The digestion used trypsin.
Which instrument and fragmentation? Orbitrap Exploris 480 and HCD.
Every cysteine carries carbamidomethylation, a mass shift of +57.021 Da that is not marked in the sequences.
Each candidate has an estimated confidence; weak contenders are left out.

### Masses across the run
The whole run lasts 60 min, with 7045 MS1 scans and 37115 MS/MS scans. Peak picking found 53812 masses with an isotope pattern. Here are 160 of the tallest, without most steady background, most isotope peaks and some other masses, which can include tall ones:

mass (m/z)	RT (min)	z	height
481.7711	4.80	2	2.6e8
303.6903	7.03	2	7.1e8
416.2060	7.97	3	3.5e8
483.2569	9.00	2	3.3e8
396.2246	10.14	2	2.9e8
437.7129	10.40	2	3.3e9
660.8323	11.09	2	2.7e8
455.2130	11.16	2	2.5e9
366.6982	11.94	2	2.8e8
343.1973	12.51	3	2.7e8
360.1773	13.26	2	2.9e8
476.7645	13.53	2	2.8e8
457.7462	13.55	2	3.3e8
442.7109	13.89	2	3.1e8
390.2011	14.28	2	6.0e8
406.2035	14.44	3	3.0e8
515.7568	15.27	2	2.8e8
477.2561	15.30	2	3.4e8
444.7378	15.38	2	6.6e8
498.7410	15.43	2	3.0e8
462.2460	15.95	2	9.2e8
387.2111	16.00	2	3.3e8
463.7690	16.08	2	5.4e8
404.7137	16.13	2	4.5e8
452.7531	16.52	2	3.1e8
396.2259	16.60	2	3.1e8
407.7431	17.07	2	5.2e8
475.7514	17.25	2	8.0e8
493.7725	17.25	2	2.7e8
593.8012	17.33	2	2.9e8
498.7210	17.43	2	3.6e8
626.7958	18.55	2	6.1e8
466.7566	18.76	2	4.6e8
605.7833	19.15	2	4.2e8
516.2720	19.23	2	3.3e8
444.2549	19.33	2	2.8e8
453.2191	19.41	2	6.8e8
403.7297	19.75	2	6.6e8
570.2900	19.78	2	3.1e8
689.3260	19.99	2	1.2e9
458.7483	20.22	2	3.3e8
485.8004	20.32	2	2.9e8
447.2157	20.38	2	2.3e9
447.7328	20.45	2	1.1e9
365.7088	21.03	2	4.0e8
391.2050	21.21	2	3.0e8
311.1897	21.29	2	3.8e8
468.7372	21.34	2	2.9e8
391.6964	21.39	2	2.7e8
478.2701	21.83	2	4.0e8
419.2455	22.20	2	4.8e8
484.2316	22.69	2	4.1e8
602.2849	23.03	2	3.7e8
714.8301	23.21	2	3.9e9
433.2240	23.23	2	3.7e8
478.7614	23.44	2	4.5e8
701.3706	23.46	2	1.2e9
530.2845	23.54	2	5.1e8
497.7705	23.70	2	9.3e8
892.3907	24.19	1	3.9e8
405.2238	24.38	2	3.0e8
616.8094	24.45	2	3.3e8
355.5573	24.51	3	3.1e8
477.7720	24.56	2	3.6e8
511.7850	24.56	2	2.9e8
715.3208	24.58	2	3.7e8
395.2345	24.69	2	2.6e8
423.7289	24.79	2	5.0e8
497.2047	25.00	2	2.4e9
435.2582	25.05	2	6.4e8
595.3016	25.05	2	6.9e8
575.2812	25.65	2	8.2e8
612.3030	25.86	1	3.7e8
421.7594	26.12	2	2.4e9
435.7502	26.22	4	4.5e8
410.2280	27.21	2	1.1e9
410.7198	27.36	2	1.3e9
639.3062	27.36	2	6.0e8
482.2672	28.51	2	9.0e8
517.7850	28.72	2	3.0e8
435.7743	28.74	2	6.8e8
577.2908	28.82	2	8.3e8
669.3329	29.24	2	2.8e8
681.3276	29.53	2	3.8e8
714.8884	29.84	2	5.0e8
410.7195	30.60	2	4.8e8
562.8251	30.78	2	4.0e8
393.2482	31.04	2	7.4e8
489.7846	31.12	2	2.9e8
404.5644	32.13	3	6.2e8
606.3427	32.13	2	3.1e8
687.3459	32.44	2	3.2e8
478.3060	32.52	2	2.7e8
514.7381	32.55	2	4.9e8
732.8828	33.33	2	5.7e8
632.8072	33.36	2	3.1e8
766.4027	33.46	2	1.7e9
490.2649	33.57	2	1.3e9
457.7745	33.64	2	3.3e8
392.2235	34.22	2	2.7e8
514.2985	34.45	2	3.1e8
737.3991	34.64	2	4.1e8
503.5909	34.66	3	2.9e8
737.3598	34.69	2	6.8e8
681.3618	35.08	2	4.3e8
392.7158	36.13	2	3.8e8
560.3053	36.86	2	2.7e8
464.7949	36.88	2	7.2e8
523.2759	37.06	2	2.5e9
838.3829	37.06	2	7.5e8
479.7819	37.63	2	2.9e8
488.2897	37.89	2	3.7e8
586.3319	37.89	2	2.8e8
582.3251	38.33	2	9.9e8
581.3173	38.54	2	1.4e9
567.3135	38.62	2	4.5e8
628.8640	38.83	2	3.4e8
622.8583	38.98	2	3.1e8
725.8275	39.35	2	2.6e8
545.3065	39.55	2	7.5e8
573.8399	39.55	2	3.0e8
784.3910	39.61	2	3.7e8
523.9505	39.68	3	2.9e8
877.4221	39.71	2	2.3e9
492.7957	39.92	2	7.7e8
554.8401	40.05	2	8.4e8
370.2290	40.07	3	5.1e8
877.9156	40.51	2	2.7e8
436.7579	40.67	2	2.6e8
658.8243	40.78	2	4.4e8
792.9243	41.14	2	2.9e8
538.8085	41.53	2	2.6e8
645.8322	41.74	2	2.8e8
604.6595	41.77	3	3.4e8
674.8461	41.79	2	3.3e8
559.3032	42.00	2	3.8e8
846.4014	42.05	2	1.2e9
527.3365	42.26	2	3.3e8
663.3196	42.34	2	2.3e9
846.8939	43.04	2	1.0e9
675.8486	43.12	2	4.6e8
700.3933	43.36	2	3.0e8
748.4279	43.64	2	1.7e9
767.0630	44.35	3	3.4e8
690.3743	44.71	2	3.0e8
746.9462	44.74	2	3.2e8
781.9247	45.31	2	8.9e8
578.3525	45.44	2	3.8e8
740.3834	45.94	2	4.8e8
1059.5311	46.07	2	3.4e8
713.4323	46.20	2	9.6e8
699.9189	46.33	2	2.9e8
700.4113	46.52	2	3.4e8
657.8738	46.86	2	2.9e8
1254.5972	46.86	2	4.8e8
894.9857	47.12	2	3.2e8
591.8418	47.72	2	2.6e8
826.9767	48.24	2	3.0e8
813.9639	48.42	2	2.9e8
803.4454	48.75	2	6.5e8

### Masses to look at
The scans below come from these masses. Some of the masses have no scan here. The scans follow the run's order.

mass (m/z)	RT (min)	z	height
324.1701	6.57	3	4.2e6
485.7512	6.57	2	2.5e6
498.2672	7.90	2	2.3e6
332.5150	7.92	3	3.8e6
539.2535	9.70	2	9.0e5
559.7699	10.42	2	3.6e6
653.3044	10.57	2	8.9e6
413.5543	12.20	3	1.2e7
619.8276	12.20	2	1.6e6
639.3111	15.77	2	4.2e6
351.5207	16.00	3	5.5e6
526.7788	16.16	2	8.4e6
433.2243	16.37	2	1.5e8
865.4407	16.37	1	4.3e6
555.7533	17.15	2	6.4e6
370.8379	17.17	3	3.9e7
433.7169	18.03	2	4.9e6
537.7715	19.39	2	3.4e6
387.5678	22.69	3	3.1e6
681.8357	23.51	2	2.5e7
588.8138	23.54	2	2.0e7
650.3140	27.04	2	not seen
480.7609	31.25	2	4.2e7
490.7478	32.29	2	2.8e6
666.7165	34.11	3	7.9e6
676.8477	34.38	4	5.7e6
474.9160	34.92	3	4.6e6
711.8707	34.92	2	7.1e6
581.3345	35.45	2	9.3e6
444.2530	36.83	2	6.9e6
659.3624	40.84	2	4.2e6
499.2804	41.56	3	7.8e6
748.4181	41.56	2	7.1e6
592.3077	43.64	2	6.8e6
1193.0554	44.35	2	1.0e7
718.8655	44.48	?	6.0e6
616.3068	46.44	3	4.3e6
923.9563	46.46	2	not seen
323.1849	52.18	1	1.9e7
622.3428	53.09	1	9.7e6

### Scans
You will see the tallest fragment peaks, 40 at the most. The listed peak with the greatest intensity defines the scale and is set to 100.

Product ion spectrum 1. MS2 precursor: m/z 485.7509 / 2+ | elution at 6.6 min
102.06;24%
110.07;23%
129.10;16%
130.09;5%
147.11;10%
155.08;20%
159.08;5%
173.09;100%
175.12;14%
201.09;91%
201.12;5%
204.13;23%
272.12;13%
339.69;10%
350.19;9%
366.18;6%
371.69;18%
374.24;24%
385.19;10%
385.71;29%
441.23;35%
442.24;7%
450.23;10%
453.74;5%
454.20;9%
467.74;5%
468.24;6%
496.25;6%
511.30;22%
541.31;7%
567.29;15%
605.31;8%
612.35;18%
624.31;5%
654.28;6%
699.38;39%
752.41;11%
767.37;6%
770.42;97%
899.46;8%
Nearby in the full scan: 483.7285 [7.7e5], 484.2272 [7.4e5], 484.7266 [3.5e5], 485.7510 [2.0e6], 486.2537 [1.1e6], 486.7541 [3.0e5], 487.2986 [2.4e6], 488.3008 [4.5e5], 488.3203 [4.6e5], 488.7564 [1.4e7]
Interpretation: AQ[Deamidated]ASTHGIGK, probability 99%
Matched peaks: [(147.11, "y1"), (204.13, "y2"), (374.24, "y4"), (511.30, "y5"), (612.35, "y6"), (699.38, "y7"), (350.19, "y7²⁺"), (770.42, "y8"), (385.71, "y8²⁺"), (899.46, "y9"), (450.23, "y9²⁺"), (201.09, "b2"), (272.12, "b3"), (654.28, "b7"), (767.37, "b8"), (129.10, "y1-H2O"), (130.09, "y1-NH3"), (752.41, "y8-H2O"), (441.23, "y9-H2O²⁺"), (173.09, "a2"), (159.08, "int AS"), (110.07, "Imm-H")]

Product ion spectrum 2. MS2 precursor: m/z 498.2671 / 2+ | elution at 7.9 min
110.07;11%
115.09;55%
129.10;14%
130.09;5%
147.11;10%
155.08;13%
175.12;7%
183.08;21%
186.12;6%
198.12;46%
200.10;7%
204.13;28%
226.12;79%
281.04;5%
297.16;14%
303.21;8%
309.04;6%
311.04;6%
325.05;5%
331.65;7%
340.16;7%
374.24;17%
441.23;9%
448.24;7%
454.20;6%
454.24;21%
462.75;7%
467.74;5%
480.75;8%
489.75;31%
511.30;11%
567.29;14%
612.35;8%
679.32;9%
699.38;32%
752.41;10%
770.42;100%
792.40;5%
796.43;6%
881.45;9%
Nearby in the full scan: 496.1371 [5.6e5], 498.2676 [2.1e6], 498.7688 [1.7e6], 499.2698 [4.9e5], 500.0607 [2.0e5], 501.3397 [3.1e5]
Compared with scan 1, the neutral mass is about 25.03 Da heavier. Shared peaks include that scan's y1, y2, y4, y5, y6, y7 and y8. Moved by the same mass: scan 1's b2 to 226.12, b3 to 297.16, b7 to 679.32, b8 to 792.40.
Interpretation: [Delta:H(2)C(2)]-AQASTHGIGK, probability 75%
Matched peaks: [(147.11, "y1"), (204.13, "y2"), (374.24, "y4"), (511.30, "y5"), (612.35, "y6"), (699.38, "y7"), (770.42, "y8"), (226.12, "b2"), (297.16, "b3"), (679.32, "b7"), (340.16, "b7²⁺"), (792.40, "b8"), (129.10, "y1-H2O"), (130.09, "y1-NH3"), (186.12, "y2-H2O"), (752.41, "y8-H2O"), (881.45, "y9-NH3"), (441.23, "y9-NH3²⁺"), (331.65, "b7-NH3²⁺"), (198.12, "a2"), (489.75, "prec-NH3²⁺"), (200.10, "int QA"), (110.07, "Imm-H")]

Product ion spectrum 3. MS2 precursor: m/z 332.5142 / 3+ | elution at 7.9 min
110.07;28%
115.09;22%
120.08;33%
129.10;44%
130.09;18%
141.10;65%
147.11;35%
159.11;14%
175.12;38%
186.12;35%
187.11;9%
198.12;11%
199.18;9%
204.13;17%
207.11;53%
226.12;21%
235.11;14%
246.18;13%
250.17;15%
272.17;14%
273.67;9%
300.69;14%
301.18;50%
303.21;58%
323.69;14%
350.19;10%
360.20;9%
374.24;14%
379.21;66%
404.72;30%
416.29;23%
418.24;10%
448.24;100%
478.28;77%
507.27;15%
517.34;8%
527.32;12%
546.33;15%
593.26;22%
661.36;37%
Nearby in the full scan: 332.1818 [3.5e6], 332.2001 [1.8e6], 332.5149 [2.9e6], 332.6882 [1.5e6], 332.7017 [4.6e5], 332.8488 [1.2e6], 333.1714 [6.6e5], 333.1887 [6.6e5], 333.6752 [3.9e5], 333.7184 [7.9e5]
Against scan 1, the neutral mass is about 25.03 Da heavier. The peaks in common include scan 1's y1, y2, y4 and y7²⁺. Moved by the same mass: scan 1's b2 to 226.12.
Interpretation: [Delta:H(2)C(2)]-AQASTHGIGK, probability 85%; else VSFDKDKR isolated at M+1, probability 5%
More than one sequence is compatible with the scan.
Matched peaks, taking the likeliest candidate: [(147.11, "y1"), (204.13, "y2"), (159.11, "y3²⁺"), (374.24, "y4"), (350.19, "y7²⁺"), (226.12, "b2"), (129.10, "y1-H2O"), (130.09, "y1-NH3"), (186.12, "y2-H2O"), (187.11, "y2-NH3"), (198.12, "a2"), (110.07, "Imm-H")]

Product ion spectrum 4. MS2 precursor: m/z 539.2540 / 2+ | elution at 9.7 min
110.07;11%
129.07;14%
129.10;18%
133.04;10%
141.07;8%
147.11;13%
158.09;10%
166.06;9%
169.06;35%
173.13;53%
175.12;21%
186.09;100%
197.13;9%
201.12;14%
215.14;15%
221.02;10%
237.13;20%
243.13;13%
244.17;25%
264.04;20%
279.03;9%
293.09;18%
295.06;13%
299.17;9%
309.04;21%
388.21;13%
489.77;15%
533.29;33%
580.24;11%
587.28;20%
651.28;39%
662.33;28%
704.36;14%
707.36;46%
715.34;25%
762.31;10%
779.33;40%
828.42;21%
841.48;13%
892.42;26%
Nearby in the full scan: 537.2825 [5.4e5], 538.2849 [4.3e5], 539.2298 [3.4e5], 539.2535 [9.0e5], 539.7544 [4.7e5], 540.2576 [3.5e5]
Interpretation: GQIQAM[Oxidation]EER, probability 99%
Matched peaks: [(175.12, "y1"), (580.24, "y4"), (651.28, "y5"), (779.33, "y6"), (892.42, "y7"), (186.09, "b2"), (299.17, "b3"), (587.28, "y5-CH4SO"), (715.34, "y6-CH4SO"), (762.31, "y6-NH3"), (828.42, "y7-CH4SO"), (169.06, "b2-NH3"), (158.09, "a2")]

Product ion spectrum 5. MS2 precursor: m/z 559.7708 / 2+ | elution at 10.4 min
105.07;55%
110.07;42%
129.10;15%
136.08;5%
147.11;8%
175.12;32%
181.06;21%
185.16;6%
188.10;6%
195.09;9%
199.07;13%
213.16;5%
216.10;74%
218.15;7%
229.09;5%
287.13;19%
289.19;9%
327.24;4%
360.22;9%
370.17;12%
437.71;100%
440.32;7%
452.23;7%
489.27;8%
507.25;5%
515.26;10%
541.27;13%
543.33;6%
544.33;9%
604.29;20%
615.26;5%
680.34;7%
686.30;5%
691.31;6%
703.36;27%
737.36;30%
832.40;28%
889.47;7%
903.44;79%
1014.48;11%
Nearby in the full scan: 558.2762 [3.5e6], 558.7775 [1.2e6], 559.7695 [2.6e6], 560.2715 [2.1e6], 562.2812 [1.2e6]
Interpretation: SQAEVDEAAAK, probability 99%
Matched peaks: [(147.11, "y1"), (218.15, "y2"), (289.19, "y3"), (360.22, "y4"), (489.27, "y5"), (604.29, "y6"), (703.36, "y7"), (832.40, "y8"), (903.44, "y9"), (452.23, "y9²⁺"), (216.10, "b2"), (287.13, "b3"), (129.10, "y1-H2O"), (1014.48, "y10-NH3"), (507.25, "y10-H2O²⁺"), (199.07, "b2-NH3"), (188.10, "a2")]

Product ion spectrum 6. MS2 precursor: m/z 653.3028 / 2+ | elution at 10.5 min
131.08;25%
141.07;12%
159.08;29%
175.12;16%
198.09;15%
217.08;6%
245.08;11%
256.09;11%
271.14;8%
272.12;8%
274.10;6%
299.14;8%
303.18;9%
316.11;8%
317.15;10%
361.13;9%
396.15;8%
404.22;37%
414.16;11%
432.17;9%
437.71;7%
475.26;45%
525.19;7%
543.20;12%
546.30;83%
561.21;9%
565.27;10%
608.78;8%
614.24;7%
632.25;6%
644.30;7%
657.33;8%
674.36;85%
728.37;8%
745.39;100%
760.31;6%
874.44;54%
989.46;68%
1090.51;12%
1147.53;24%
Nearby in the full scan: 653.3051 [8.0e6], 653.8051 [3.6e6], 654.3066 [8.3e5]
Interpretation: ASGTDEAQAATQR, probability 99%
Matched peaks: [(175.12, "y1"), (303.18, "y2"), (404.22, "y3"), (475.26, "y4"), (546.30, "y5"), (674.36, "y6"), (745.39, "y7"), (874.44, "y8"), (989.46, "y9"), (1090.51, "y10"), (1147.53, "y11"), (159.08, "b2"), (317.15, "b4"), (432.17, "b5"), (561.21, "b6"), (632.25, "b7"), (760.31, "b8"), (657.33, "y6-NH3"), (728.37, "y7-NH3"), (565.27, "y11-H2O²⁺"), (608.78, "y12-H2O²⁺"), (141.07, "b2-H2O"), (198.09, "b3-H2O"), (299.14, "b4-H2O"), (414.16, "b5-H2O"), (543.20, "b6-H2O"), (614.24, "b7-H2O"), (131.08, "a2"), (644.30, "prec-H2O²⁺"), (217.08, "int TD"), (245.08, "int DE"), (256.09, "int GTD-H2O"), (271.14, "int AQA"), (274.10, "int GTD"), (316.11, "int DEA"), (361.13, "int SGTD")]

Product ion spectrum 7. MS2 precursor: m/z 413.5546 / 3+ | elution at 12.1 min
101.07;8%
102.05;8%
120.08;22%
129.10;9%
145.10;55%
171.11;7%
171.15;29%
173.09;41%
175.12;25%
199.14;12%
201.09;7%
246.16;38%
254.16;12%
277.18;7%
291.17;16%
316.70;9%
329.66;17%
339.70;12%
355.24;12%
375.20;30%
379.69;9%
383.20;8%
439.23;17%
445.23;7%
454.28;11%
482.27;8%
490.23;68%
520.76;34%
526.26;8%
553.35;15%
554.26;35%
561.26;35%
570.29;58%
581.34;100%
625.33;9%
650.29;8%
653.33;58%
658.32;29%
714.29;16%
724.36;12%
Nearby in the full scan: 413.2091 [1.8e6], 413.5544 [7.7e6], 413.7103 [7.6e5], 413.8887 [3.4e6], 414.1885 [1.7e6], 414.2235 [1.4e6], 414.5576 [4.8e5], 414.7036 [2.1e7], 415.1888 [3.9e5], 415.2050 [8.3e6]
Interpretation: VVRPEPADEAR, probability 99%
Matched peaks: [(175.12, "y1"), (246.16, "y2"), (375.20, "y3"), (490.23, "y4"), (561.26, "y5"), (658.32, "y6"), (329.66, "y6²⁺"), (520.76, "y9²⁺"), (570.29, "y10²⁺"), (199.14, "b2"), (355.24, "b3"), (581.34, "b5"), (291.17, "b5²⁺"), (339.70, "b6²⁺"), (171.15, "a2"), (553.35, "a5"), (201.09, "int EA"), (254.16, "int RP"), (383.20, "int RPE"), (482.27, "int VRPE"), (102.05, "Imm-E")]
Looks chimeric with: TAVDTYR [z=2] - b2 173.09, y3 439.23, y4 554.26, y5 653.33, y6 724.36

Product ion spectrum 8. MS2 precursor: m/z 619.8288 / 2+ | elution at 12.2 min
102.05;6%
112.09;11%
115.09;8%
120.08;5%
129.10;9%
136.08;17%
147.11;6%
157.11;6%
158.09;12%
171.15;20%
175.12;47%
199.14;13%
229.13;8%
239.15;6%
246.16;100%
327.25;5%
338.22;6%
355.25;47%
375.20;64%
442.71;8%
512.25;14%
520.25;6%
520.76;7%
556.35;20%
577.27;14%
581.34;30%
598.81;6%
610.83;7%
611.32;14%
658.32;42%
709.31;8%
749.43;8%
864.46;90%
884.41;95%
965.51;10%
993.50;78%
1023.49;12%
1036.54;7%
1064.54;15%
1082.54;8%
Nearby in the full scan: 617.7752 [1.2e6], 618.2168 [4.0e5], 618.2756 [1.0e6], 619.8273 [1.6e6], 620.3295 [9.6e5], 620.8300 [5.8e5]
Same neutral mass as scan 7, in a different charge state and at about the same time. Shared peaks include that scan's b2, b3, b5, y1, y2, y3, y6 and y9²⁺.
Interpretation: VVRPEPADEAR, probability 99%
Matched peaks: [(175.12, "y1"), (246.16, "y2"), (375.20, "y3"), (658.32, "y6"), (884.41, "y8"), (442.71, "y8²⁺"), (520.76, "y9²⁺"), (199.14, "b2"), (355.25, "b3"), (581.34, "b5"), (749.43, "b7"), (864.46, "b8"), (993.50, "b9"), (1064.54, "b10"), (157.11, "y1-H2O"), (158.09, "y1-NH3"), (229.13, "y2-NH3"), (1023.49, "y9-NH3"), (512.25, "y9-NH3²⁺"), (338.22, "b3-NH3"), (171.15, "a2"), (327.25, "a3"), (965.51, "a9"), (1036.54, "a10"), (610.83, "prec-H2O²⁺"), (611.32, "prec-NH3²⁺"), (102.05, "Imm-E"), (112.09, "Imm-R-NH3")]

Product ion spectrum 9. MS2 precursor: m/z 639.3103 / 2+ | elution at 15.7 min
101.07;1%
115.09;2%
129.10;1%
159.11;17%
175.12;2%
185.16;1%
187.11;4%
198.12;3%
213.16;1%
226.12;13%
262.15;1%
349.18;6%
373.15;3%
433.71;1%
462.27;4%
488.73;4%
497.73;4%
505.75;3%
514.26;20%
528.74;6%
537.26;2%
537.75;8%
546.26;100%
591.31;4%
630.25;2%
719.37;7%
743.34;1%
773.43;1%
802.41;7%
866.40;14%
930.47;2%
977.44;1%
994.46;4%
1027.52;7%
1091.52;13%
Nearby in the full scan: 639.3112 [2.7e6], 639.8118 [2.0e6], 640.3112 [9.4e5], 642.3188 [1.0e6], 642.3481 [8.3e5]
Interpretation: SVPQM[Oxidation]QEISSR, probability 99%
Matched peaks: [(175.12, "y1"), (262.15, "y2"), (349.18, "y3"), (462.27, "y4"), (591.31, "y5"), (719.37, "y6"), (866.40, "y7"), (433.71, "y7²⁺"), (994.46, "y8"), (497.73, "y8²⁺"), (1091.52, "y9"), (546.26, "y9²⁺"), (187.11, "b2"), (802.41, "y7-CH4SO"), (930.47, "y8-CH4SO"), (977.44, "y8-NH3"), (488.73, "y8-H2O²⁺"), (1027.52, "y9-CH4SO"), (514.26, "y9-CH4SO²⁺"), (537.26, "y9-H2O²⁺"), (537.75, "y9-NH3²⁺"), (159.11, "a2"), (198.12, "int PQ-CO"), (226.12, "int PQ"), (373.15, "int PQM[Oxidation]"), (630.25, "int PQM[Oxidation]QE"), (743.34, "int PQM[Oxidation]QEI"), (101.07, "Imm-Q")]

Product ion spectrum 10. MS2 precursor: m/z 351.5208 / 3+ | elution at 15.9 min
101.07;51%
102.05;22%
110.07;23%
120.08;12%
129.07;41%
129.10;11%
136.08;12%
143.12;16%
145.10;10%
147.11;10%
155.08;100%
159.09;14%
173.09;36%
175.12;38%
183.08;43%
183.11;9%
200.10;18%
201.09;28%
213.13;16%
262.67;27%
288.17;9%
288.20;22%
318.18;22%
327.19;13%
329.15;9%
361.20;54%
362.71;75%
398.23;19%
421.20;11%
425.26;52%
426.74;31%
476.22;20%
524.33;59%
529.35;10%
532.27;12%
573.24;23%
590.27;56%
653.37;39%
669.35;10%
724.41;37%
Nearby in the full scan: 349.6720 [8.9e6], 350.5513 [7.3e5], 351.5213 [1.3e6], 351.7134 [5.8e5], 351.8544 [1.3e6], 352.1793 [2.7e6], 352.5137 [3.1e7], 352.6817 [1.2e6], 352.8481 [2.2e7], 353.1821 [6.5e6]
Interpretation: EAGAAEVHIR, probability 99%
Matched peaks: [(175.12, "y1"), (288.20, "y2"), (425.26, "y3"), (213.13, "y3²⁺"), (524.33, "y4"), (262.67, "y4²⁺"), (653.37, "y5"), (327.19, "y5²⁺"), (724.41, "y6"), (362.71, "y6²⁺"), (398.23, "y7²⁺"), (426.74, "y8²⁺"), (201.09, "b2"), (329.15, "b4"), (318.18, "y5-H2O²⁺"), (183.08, "b2-H2O"), (102.05, "a1"), (173.09, "a2"), (101.07, "int AG-CO"), (129.07, "int AG"), (200.10, "int AGA"), (110.07, "Imm-H")]

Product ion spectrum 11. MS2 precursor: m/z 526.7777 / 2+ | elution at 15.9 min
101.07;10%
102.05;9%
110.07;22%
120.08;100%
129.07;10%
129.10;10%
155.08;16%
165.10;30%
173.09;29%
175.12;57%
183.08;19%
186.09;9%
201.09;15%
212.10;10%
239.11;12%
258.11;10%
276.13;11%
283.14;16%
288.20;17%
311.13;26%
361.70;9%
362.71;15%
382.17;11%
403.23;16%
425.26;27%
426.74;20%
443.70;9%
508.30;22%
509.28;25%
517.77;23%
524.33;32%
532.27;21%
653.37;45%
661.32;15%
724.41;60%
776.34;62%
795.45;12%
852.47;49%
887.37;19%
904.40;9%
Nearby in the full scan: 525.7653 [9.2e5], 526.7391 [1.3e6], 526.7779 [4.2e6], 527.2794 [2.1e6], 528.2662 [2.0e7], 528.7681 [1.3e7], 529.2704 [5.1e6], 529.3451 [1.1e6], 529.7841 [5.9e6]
The same neutral mass as scan 10, in a different charge state and at about the same time. The peaks in common include scan 10's y1, y2, y3, y4, y5, y6, y6²⁺ and y8²⁺.
Interpretation: EAGAAEVHIR, probability 99%
Matched peaks: [(175.12, "y1"), (288.20, "y2"), (425.26, "y3"), (524.33, "y4"), (653.37, "y5"), (724.41, "y6"), (362.71, "y6²⁺"), (795.45, "y7"), (852.47, "y8"), (426.74, "y8²⁺"), (201.09, "b2"), (258.11, "b3"), (183.08, "b2-H2O"), (311.13, "b4-H2O"), (382.17, "b5-H2O"), (102.05, "a1"), (173.09, "a2"), (517.77, "prec-H2O²⁺"), (101.07, "int AG-CO"), (129.07, "int AG"), (110.07, "Imm-H")]

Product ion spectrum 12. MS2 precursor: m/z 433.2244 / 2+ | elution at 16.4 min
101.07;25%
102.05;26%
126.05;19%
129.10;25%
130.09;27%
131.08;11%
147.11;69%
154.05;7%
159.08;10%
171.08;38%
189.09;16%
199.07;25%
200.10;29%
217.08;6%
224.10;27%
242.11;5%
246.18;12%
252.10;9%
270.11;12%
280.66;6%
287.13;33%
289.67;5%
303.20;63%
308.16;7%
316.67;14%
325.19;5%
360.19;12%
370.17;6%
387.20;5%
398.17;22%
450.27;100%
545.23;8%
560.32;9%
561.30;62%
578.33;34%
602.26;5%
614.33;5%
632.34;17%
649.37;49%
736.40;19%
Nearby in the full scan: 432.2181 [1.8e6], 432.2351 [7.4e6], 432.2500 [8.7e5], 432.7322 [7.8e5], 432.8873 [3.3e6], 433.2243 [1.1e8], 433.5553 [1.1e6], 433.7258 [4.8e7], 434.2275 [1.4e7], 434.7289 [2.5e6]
Interpretation: ESAQFGVK, probability 99%
Matched peaks: [(147.11, "y1"), (246.18, "y2"), (303.20, "y3"), (450.27, "y4"), (578.33, "y5"), (289.67, "y5²⁺"), (649.37, "y6"), (325.19, "y6²⁺"), (736.40, "y7"), (217.08, "b2"), (129.10, "y1-H2O"), (130.09, "y1-NH3"), (561.30, "y5-NH3"), (632.34, "y6-NH3"), (316.67, "y6-NH3²⁺"), (360.19, "y7-NH3²⁺"), (199.07, "b2-H2O"), (270.11, "b3-H2O"), (398.17, "b4-H2O"), (545.23, "b5-H2O"), (602.26, "b6-H2O"), (102.05, "a1"), (189.09, "a2"), (131.08, "int SA-CO"), (159.08, "int SA"), (200.10, "int AQ"), (287.13, "int SAQ"), (101.07, "Imm-Q")]

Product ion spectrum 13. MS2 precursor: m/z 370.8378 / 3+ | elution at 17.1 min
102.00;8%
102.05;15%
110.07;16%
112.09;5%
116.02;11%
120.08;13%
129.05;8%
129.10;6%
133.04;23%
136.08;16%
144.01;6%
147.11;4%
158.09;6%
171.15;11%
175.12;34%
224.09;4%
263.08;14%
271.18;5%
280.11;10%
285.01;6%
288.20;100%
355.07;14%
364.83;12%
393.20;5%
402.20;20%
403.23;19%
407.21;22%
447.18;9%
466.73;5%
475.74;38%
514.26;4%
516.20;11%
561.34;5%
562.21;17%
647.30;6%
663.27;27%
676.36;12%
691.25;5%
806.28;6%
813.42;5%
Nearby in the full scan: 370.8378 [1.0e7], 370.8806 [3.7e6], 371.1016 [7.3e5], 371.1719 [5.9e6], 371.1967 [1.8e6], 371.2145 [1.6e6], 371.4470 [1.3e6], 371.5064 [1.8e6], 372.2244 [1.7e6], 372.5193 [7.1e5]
Interpretation: CFRDEDLR, probability 99%
Matched peaks: [(175.12, "y1"), (288.20, "y2"), (403.23, "y3"), (647.30, "y5"), (402.20, "y6²⁺"), (475.74, "y7²⁺"), (158.09, "y1-NH3"), (271.18, "y2-NH3"), (514.26, "y4-H2O"), (393.20, "y6-H2O²⁺"), (466.73, "y7-H2O²⁺"), (447.18, "b3-NH3"), (224.09, "b3-NH3²⁺"), (562.21, "b4-NH3"), (691.25, "b5-NH3"), (806.28, "b6-NH3"), (133.04, "a1"), (280.11, "a2"), (364.83, "prec-H2O³⁺"), (516.20, "int RDED"), (102.05, "Imm-E"), (112.09, "Imm-R-NH3"), (120.08, "Imm-F")]

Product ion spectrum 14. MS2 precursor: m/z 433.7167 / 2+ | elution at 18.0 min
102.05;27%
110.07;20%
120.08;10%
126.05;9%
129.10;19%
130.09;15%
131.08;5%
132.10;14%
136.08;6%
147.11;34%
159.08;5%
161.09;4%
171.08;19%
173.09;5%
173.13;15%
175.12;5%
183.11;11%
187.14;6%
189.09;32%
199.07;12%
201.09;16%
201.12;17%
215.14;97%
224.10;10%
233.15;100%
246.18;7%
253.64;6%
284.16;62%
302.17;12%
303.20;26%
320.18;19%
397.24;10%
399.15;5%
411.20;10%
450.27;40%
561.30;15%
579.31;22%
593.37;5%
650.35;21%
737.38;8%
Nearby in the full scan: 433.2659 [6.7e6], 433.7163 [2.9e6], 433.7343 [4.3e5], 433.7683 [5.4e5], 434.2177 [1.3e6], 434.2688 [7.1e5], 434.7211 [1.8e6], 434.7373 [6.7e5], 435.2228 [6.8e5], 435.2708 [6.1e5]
Against scan 12, the neutral mass is about 0.98 Da heavier. Recurring here: scan 12's y1, y2, y3 and y4. Shifted by that mass: that scan's y5 to 579.31, y6 to 650.35, y7 to 737.38.
Interpretation: ESAQ[Deamidated]FGVK, probability 99%
Matched peaks: [(147.11, "y1"), (246.18, "y2"), (303.20, "y3"), (450.27, "y4"), (579.31, "y5"), (650.35, "y6"), (737.38, "y7"), (129.10, "y1-H2O"), (130.09, "y1-NH3"), (199.07, "b2-H2O"), (399.15, "b4-H2O"), (102.05, "a1"), (189.09, "a2"), (120.08, "Imm-F")]

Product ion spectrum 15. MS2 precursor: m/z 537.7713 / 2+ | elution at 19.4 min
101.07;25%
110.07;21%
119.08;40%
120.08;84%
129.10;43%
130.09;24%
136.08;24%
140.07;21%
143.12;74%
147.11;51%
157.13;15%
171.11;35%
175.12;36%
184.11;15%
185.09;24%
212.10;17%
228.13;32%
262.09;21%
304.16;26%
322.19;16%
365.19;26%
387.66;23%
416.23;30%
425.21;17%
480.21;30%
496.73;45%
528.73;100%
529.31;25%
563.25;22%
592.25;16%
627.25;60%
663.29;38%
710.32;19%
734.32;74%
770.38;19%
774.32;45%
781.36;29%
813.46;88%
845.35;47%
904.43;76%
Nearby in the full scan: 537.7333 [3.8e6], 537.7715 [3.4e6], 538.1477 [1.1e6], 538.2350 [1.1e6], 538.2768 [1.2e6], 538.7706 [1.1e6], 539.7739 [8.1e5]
Interpretation: TCGGGIIGPSR, probability 90%
Matched peaks: [(175.12, "y1"), (416.23, "y4"), (529.31, "y5"), (813.46, "y9"), (262.09, "b2")]
Looks chimeric with: QTAFM[Oxidation]DSMK [z=2] - y1 147.11, y3 365.19, y4 480.21, y5 627.25, y6 774.32, y7 845.35

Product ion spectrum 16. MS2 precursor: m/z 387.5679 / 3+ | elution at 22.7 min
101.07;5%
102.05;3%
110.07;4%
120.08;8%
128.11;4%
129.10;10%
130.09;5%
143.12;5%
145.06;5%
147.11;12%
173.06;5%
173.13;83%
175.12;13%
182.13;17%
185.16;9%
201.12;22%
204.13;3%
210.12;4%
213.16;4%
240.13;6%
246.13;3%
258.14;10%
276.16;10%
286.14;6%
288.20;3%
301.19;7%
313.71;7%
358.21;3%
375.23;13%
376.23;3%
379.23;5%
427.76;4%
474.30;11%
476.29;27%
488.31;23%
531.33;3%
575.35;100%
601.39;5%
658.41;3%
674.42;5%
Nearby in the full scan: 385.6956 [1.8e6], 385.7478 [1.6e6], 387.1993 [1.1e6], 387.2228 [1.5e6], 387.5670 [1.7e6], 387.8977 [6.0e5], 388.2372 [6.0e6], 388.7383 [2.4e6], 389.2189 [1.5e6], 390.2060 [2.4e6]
Interpretation: no reliable match

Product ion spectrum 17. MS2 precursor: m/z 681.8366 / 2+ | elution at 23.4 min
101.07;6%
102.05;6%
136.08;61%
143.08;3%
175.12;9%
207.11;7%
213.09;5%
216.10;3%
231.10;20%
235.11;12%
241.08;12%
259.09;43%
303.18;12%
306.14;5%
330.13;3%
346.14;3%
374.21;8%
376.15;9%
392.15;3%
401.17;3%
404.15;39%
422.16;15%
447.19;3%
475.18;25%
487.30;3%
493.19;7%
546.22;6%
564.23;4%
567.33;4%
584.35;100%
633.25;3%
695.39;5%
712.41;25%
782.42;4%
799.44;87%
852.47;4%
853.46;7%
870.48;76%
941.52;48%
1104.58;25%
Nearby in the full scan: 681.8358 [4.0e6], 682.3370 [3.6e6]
Interpretation: EEYAASQPLAGAR, probability 99%
Matched peaks: [(175.12, "y1"), (303.18, "y3"), (374.21, "y4"), (487.30, "y5"), (584.35, "y6"), (712.41, "y7"), (799.44, "y8"), (870.48, "y9"), (941.52, "y10"), (1104.58, "y11"), (259.09, "b2"), (422.16, "b3"), (493.19, "b4"), (564.23, "b5"), (567.33, "y6-NH3"), (695.39, "y7-NH3"), (782.42, "y8-NH3"), (852.47, "y9-H2O"), (853.46, "y9-NH3"), (241.08, "b2-H2O"), (404.15, "b3-H2O"), (475.18, "b4-H2O"), (546.22, "b5-H2O"), (633.25, "b6-H2O"), (102.05, "a1"), (231.10, "a2"), (143.08, "int AA"), (207.11, "int YA-CO"), (216.10, "int SQ"), (235.11, "int YA"), (306.14, "int YAA"), (101.07, "Imm-Q"), (136.08, "Imm-Y")]

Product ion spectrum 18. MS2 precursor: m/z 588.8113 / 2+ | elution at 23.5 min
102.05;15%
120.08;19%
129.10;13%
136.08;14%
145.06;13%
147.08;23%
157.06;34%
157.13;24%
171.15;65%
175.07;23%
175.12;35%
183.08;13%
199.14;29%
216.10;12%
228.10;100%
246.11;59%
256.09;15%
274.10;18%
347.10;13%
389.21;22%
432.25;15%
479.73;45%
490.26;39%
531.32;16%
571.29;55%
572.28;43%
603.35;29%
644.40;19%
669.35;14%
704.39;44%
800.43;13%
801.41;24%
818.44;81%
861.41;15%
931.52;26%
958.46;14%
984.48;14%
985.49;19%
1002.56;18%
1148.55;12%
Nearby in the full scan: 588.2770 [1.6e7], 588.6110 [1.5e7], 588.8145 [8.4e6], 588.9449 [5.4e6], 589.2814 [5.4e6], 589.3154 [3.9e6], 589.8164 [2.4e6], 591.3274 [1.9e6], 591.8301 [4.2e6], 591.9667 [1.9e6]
Interpretation: SSALNTLTNQK, probability 90%
Matched peaks: [(389.21, "y3"), (490.26, "y4"), (603.35, "y5"), (704.39, "y6"), (818.44, "y7"), (931.52, "y8"), (1002.56, "y9"), (175.07, "b2"), (246.11, "b3"), (129.10, "y1-H2O"), (800.43, "y7-H2O"), (801.41, "y7-NH3"), (157.06, "b2-H2O"), (228.10, "b3-H2O"), (669.35, "b7-H2O"), (147.08, "a2"), (216.10, "int NT")]

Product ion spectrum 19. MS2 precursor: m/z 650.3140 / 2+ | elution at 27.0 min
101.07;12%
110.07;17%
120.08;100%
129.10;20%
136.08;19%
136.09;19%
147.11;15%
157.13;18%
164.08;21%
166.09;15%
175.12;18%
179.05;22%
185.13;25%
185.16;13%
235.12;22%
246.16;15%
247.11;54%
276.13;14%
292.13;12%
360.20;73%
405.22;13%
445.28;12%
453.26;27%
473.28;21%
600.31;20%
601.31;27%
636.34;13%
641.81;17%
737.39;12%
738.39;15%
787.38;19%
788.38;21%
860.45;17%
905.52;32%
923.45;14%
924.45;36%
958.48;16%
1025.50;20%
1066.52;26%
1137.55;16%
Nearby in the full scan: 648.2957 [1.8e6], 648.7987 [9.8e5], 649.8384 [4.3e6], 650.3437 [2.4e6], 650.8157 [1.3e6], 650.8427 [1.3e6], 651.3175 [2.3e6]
Interpretation: GAFTGETSAAM[Oxidation]LK, probability 80%
Matched peaks: [(147.11, "y1"), (636.34, "y6"), (737.39, "y7"), (923.45, "y9"), (276.13, "b3"), (129.10, "y1-H2O"), (360.20, "y7-H2O²⁺"), (101.07, "a2"), (120.08, "Imm-F")]

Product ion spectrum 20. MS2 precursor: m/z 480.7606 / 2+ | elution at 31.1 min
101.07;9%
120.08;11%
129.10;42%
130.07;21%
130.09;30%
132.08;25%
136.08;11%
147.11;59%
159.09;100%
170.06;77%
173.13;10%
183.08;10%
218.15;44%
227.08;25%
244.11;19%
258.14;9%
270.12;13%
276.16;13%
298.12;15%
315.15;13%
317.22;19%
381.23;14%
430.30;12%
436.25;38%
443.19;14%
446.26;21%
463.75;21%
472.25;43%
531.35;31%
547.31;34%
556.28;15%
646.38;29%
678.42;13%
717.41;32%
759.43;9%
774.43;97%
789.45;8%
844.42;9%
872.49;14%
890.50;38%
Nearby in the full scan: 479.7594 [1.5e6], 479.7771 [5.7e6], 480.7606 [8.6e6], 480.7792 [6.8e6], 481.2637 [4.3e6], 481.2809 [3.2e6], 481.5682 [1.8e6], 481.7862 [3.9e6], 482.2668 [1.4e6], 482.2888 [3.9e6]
Interpretation: WGAVTGLEK, probability 99%
Matched peaks: [(147.11, "y1"), (276.16, "y2"), (446.26, "y4"), (547.31, "y5"), (646.38, "y6"), (717.41, "y7"), (774.43, "y8"), (244.11, "b2"), (315.15, "b3"), (129.10, "y1-H2O"), (130.09, "y1-NH3"), (258.14, "y2-H2O"), (472.25, "prec-NH3²⁺"), (159.09, "Imm-W")]

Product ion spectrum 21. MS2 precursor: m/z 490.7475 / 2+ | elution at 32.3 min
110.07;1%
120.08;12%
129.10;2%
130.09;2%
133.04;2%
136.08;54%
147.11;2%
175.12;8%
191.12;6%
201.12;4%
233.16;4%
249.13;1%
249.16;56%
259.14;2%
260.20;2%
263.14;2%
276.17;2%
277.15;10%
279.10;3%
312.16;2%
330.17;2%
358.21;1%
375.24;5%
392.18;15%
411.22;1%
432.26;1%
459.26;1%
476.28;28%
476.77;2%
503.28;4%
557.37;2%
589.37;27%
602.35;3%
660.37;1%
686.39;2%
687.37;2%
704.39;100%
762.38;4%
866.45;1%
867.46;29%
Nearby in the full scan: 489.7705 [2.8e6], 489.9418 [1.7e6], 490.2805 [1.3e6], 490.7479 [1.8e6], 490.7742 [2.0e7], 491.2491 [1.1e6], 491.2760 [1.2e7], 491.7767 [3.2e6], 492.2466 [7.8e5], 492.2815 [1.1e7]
Interpretation: AFCVGADLK, probability 90%
Matched peaks: [(147.11, "y1"), (260.20, "y2"), (503.28, "y5"), (602.35, "y6"), (762.38, "y7"), (129.10, "y1-H2O"), (130.09, "y1-NH3"), (191.12, "a2"), (120.08, "Imm-F"), (133.04, "Imm-C(cam)")]

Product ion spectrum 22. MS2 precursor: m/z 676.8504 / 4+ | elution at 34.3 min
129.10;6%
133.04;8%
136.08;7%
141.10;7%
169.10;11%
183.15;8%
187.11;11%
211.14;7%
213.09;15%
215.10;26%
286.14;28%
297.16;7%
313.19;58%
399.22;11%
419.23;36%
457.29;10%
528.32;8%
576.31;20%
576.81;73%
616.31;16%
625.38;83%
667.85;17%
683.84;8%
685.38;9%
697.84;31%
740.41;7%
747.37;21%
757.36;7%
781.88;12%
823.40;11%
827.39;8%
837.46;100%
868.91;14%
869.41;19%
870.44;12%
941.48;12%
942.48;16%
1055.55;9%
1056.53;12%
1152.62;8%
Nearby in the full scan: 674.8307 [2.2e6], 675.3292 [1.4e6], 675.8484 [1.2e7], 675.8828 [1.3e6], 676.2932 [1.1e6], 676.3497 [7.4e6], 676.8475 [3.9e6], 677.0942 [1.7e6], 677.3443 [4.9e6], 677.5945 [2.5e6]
Interpretation: VDALVTGHTHEAYVCTIPDPAGKPR, probability 90%
Matched peaks: [(457.29, "y4"), (528.32, "y5"), (625.38, "y6"), (313.19, "y6²⁺"), (740.41, "y7"), (837.46, "y8"), (419.23, "y8²⁺"), (215.10, "b2"), (286.14, "b3"), (399.22, "b4"), (616.31, "b12²⁺"), (697.84, "b13²⁺"), (747.37, "b14²⁺"), (827.39, "b15²⁺"), (868.91, "b16-H2O²⁺"), (187.11, "a2"), (141.10, "int PA-CO"), (169.10, "int PA"), (183.15, "int IP-CO"), (211.14, "int IP"), (213.09, "int PD"), (133.04, "Imm-C(cam)"), (136.08, "Imm-Y"), (869.41, "b16-H2O²⁺ iso1")]

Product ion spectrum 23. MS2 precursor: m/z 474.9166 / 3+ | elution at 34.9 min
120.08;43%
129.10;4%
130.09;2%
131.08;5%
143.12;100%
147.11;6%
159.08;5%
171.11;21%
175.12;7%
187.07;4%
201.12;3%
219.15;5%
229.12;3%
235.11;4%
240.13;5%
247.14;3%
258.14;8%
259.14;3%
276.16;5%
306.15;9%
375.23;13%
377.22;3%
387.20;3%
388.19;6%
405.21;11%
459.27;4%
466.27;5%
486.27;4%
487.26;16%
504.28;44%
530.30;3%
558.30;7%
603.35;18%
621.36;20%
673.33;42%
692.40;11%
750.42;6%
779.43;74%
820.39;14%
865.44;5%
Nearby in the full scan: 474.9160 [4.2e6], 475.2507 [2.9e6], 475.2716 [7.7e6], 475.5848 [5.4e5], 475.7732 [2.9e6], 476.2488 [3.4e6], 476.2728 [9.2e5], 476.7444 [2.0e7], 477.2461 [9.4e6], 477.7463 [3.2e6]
Interpretation: RGSSVADFVEVTR, probability 99%
Matched peaks: [(175.12, "y1"), (375.23, "y3"), (504.28, "y4"), (603.35, "y5"), (750.42, "y6"), (865.44, "y7"), (388.19, "b4"), (487.26, "b5"), (558.30, "b6"), (673.33, "b7"), (820.39, "b8"), (259.14, "y2-NH3"), (486.27, "y4-H2O"), (459.27, "a5"), (530.30, "a6"), (143.12, "int VA-CO"), (159.08, "int AD-CO"), (171.11, "int VA"), (187.07, "int AD"), (201.12, "int VT"), (219.15, "int FV-CO"), (229.12, "int VE"), (240.13, "int SVA-H2O"), (247.14, "int FV"), (258.14, "int SVA"), (120.08, "Imm-F")]

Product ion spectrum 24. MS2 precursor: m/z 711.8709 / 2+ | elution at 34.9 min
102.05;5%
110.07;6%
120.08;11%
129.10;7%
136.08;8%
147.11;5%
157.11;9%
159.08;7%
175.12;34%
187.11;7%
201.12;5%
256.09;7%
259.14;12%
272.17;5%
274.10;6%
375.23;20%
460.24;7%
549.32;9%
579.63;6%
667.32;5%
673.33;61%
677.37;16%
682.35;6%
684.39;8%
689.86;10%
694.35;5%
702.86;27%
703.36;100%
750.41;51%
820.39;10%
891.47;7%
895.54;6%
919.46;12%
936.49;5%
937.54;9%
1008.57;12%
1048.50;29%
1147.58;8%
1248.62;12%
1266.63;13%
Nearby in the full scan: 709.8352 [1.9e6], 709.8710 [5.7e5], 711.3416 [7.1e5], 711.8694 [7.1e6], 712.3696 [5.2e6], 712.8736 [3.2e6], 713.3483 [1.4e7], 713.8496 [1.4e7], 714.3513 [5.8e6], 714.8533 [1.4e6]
Same neutral mass as scan 23, at another charge and at about the same time. The peaks in common include that scan's b7, b8, y1, y3 and y6.
Interpretation: RGSSVADFVEVTR, probability 99%
Matched peaks: [(175.12, "y1"), (375.23, "y3"), (750.41, "y6"), (936.49, "y8"), (1266.63, "y12"), (673.33, "b7"), (820.39, "b8"), (919.46, "b9"), (460.24, "b9²⁺"), (1048.50, "b10"), (1147.58, "b11"), (1248.62, "b12"), (157.11, "y1-H2O"), (259.14, "y2-NH3"), (891.47, "a9"), (702.86, "prec-H2O²⁺"), (703.36, "prec-NH3²⁺"), (187.11, "int SV"), (201.12, "int VT"), (102.05, "Imm-E"), (120.08, "Imm-F")]

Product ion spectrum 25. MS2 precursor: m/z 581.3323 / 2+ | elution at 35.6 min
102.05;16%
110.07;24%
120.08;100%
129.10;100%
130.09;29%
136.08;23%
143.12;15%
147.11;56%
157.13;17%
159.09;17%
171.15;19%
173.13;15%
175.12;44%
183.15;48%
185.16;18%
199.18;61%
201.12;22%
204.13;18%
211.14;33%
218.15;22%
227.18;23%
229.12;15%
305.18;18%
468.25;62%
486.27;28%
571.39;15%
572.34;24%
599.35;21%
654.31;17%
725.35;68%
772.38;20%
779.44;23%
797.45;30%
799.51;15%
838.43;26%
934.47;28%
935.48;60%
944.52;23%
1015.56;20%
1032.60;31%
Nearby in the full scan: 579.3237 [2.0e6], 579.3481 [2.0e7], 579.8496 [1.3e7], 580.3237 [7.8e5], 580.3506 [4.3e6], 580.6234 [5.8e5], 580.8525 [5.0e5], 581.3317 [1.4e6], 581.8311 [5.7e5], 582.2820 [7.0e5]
Interpretation: RLTDLPTFAK, probability 85%
Matched peaks: [(147.11, "y1"), (218.15, "y2"), (486.27, "b4"), (599.35, "b5"), (797.45, "b7"), (944.52, "b8"), (1015.56, "b9"), (129.10, "y1-H2O"), (130.09, "y1-NH3"), (201.12, "y2-NH3"), (779.44, "b7-H2O"), (120.08, "Imm-F")]

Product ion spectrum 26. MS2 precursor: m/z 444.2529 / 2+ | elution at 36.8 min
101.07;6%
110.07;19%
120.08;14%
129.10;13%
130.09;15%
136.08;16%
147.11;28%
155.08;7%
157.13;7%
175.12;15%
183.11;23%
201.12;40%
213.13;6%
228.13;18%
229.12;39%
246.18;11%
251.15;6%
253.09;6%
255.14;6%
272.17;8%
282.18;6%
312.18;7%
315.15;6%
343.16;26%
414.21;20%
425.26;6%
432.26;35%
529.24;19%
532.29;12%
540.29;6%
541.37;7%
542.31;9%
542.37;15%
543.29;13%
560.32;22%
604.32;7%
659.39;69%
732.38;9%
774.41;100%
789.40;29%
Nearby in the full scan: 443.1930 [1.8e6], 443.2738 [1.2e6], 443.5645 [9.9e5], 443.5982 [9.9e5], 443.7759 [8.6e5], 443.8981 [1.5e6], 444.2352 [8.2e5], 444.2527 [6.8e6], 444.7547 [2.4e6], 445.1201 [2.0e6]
Interpretation: LDVQWVK, probability 99%
Matched peaks: [(147.11, "y1"), (246.18, "y2"), (432.26, "y3"), (560.32, "y4"), (659.39, "y5"), (774.41, "y6"), (229.12, "b2"), (129.10, "y1-H2O"), (130.09, "y1-NH3"), (542.31, "y4-H2O"), (543.29, "y4-NH3"), (201.12, "a2"), (228.13, "int VQ"), (315.15, "int QW"), (343.16, "int DVQ"), (414.21, "int VQW"), (529.24, "int DVQW"), (101.07, "Imm-Q")]

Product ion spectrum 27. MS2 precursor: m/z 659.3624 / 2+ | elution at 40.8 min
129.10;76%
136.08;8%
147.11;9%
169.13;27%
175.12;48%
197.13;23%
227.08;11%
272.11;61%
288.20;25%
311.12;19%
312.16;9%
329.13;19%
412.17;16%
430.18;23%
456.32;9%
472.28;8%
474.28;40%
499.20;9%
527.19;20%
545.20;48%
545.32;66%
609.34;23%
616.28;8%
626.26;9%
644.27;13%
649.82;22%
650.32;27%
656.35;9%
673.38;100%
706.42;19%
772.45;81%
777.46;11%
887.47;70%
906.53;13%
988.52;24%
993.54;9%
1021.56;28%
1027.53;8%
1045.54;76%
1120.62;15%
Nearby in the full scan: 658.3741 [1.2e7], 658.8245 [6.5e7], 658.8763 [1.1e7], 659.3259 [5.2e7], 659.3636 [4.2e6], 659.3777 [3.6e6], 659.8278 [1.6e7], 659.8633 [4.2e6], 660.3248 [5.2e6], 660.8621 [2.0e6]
Interpretation: VAGPSEAFIITGR, probability 75%
Matched peaks: [(175.12, "y1"), (706.42, "y6"), (777.46, "y7"), (993.54, "y9")]
Looks chimeric with: VPVDSIYSPVLK [z=2] - y1 147.11, b2 197.13, y4 456.32, y8 906.53, y9 1021.56, y10 1120.62

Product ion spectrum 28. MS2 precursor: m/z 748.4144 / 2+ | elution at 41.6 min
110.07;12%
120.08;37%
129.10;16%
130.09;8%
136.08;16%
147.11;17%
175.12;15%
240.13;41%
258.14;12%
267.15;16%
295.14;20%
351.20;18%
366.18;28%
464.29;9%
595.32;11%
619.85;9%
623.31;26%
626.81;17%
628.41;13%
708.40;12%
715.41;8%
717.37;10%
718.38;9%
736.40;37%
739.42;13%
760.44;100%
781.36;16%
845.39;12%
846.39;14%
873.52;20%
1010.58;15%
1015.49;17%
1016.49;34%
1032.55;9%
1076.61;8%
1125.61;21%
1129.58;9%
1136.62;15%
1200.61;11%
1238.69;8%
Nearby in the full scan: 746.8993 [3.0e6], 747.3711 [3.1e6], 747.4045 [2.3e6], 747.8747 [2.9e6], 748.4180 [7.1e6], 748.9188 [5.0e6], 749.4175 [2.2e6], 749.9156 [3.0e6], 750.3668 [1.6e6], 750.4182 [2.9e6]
Interpretation: GTVIDHIPAQIGFK, probability 99%
Matched peaks: [(147.11, "y1"), (351.20, "y3"), (464.29, "y4"), (760.44, "y7"), (873.52, "y8"), (1010.58, "y9"), (1125.61, "y10"), (1238.69, "y11"), (619.85, "y11²⁺"), (258.14, "b3"), (623.31, "b6"), (736.40, "b7"), (1032.55, "b10"), (129.10, "y1-H2O"), (130.09, "y1-NH3"), (240.13, "b3-H2O"), (718.38, "b7-H2O"), (595.32, "a6"), (708.40, "a7"), (739.42, "prec-H2O²⁺"), (366.18, "int IDH"), (110.07, "Imm-H"), (120.08, "Imm-F")]

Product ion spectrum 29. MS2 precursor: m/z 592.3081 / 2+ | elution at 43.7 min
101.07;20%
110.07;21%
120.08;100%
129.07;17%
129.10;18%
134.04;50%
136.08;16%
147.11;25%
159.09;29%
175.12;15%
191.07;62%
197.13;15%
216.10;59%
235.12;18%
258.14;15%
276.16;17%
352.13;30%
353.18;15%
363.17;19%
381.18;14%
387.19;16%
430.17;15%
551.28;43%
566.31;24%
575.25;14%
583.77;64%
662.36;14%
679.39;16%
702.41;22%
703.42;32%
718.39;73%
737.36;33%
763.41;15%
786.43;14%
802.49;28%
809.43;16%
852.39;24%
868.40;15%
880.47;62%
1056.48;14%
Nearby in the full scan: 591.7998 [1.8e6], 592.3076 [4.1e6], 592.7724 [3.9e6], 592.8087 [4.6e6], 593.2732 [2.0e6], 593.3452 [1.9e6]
Interpretation: TNVPHIFAIGD, probability 99%
Matched peaks: [(134.04, "y1"), (191.07, "y2"), (216.10, "b2"), (662.36, "b6"), (809.43, "b7"), (880.47, "b8"), (566.31, "int PHIFA"), (679.39, "int PHIFAI"), (110.07, "Imm-H"), (120.08, "Imm-F")]

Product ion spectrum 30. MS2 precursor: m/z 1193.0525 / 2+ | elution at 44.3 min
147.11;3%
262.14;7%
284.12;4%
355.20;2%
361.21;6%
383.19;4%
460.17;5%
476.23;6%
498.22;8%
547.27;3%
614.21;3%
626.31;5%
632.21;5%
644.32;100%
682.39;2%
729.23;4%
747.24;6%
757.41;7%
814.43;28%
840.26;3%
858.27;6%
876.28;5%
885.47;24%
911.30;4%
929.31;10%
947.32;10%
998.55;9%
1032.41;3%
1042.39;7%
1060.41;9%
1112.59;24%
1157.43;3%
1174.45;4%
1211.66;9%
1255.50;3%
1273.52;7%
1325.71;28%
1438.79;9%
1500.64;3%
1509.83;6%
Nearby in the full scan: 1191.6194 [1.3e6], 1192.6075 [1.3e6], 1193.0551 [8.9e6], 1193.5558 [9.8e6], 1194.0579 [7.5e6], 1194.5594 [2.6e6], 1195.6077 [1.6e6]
Interpretation: TGEGDGDDEAINVNLAGLPADVDK, probability 99%
Matched peaks: [(147.11, "y1"), (262.14, "y2"), (361.21, "y3"), (476.23, "y4"), (547.27, "y5"), (644.32, "y6"), (757.41, "y7"), (814.43, "y8"), (885.47, "y9"), (998.55, "y10"), (1112.59, "y11"), (1211.66, "y12"), (1325.71, "y13"), (1438.79, "y14"), (1509.83, "y15"), (460.17, "b5"), (632.21, "b7"), (747.24, "b8"), (876.28, "b9"), (947.32, "b10"), (1060.41, "b11"), (1174.45, "b12"), (1273.52, "b13"), (1500.64, "b15"), (626.31, "y6-H2O"), (614.21, "b7-H2O"), (729.23, "b8-H2O"), (858.27, "b9-H2O"), (929.31, "b10-H2O"), (1042.39, "b11-H2O"), (1157.43, "b12-NH3"), (1255.50, "b13-H2O"), (1032.41, "a11"), (284.12, "int PAD"), (383.19, "int PADV"), (498.22, "int PADVD")]

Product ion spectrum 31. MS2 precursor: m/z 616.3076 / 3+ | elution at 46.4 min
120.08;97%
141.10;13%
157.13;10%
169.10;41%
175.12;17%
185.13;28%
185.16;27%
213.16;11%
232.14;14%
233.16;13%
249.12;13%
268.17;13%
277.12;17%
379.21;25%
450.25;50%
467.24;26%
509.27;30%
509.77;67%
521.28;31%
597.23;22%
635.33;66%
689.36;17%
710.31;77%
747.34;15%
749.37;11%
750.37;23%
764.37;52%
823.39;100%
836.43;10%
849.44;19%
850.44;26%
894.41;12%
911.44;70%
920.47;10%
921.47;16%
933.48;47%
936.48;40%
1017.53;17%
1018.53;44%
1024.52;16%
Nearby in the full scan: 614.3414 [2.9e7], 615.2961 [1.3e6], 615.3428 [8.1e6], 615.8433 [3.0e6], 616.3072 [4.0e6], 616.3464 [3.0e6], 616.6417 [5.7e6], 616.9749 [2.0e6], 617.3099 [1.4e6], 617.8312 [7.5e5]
Interpretation: TDHQDLIIFENAAFGR, probability 99%
Matched peaks: [(175.12, "y1"), (232.14, "y2"), (379.21, "y3"), (450.25, "y4"), (521.28, "y5"), (635.33, "y6"), (764.37, "y7"), (911.44, "y8"), (1024.52, "y9"), (597.23, "b5"), (710.31, "b6"), (823.39, "b7"), (936.48, "b8"), (747.34, "y7-NH3"), (894.41, "y8-NH3"), (249.12, "int FE-CO"), (277.12, "int FE"), (120.08, "Imm-F")]

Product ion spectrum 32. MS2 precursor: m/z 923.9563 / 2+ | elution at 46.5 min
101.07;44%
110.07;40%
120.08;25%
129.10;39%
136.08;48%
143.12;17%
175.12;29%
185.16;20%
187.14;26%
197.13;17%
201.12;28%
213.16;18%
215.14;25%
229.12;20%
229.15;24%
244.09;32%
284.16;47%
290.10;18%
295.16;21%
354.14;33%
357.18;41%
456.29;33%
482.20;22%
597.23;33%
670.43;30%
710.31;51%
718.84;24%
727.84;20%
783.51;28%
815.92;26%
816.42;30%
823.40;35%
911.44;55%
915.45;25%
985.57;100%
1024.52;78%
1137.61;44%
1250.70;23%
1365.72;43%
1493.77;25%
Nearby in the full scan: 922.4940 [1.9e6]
The same neutral mass as scan 31, at another charge and at about the same time. Shared peaks include scan 31's b5, b6, b7, y1, y8 and y9.
Interpretation: TDHQDLIIFENAAFGR, probability 99%
Matched peaks: [(175.12, "y1"), (911.44, "y8"), (1024.52, "y9"), (1137.61, "y10"), (1365.72, "y12"), (1493.77, "y13"), (815.92, "y14²⁺"), (354.14, "b3"), (482.20, "b4"), (597.23, "b5"), (710.31, "b6"), (823.40, "b7"), (915.45, "prec-NH3²⁺"), (201.12, "int DL-CO"), (229.12, "int DL"), (244.09, "int QD"), (357.18, "int QDL"), (101.07, "Imm-Q"), (110.07, "Imm-H"), (120.08, "Imm-F"), (816.42, "y14²⁺ iso1")]

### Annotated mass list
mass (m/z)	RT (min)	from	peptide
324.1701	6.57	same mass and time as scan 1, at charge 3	AQ[Deamidated]ASTHGIGK
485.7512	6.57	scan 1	AQ[Deamidated]ASTHGIGK
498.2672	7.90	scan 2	[Delta:H(2)C(2)]-AQASTHGIGK (uncertain)
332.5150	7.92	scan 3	[Delta:H(2)C(2)]-AQASTHGIGK
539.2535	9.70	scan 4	GQIQAM[Oxidation]EER
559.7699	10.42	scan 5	SQAEVDEAAAK
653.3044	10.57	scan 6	ASGTDEAQAATQR
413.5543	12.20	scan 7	VVRPEPADEAR
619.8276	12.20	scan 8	VVRPEPADEAR
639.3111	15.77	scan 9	SVPQM[Oxidation]QEISSR
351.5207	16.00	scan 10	EAGAAEVHIR
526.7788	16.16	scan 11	EAGAAEVHIR
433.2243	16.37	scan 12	ESAQFGVK
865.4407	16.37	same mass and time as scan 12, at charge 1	ESAQFGVK
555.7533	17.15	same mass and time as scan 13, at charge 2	CFRDEDLR
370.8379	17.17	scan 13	CFRDEDLR
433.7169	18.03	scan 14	ESAQ[Deamidated]FGVK
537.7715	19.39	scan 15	TCGGGIIGPSR
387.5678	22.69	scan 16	unknown
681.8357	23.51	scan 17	EEYAASQPLAGAR
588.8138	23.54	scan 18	SSALNTLTNQK
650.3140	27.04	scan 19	GAFTGETSAAM[Oxidation]LK (uncertain)
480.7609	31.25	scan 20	WGAVTGLEK
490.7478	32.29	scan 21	AFCVGADLK
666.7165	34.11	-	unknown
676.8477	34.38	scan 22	VDALVTGHTHEAYVCTIPDPAGKPR
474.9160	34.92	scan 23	RGSSVADFVEVTR
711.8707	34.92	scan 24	RGSSVADFVEVTR
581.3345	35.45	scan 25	RLTDLPTFAK
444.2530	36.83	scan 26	LDVQWVK
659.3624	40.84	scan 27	VAGPSEAFIITGR (uncertain)
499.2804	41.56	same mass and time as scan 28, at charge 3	GTVIDHIPAQIGFK
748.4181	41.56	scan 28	GTVIDHIPAQIGFK
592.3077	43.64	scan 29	TNVPHIFAIGD
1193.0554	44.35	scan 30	TGEGDGDDEAINVNLAGLPADVDK
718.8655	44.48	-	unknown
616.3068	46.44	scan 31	TDHQDLIIFENAAFGR
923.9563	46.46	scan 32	TDHQDLIIFENAAFGR
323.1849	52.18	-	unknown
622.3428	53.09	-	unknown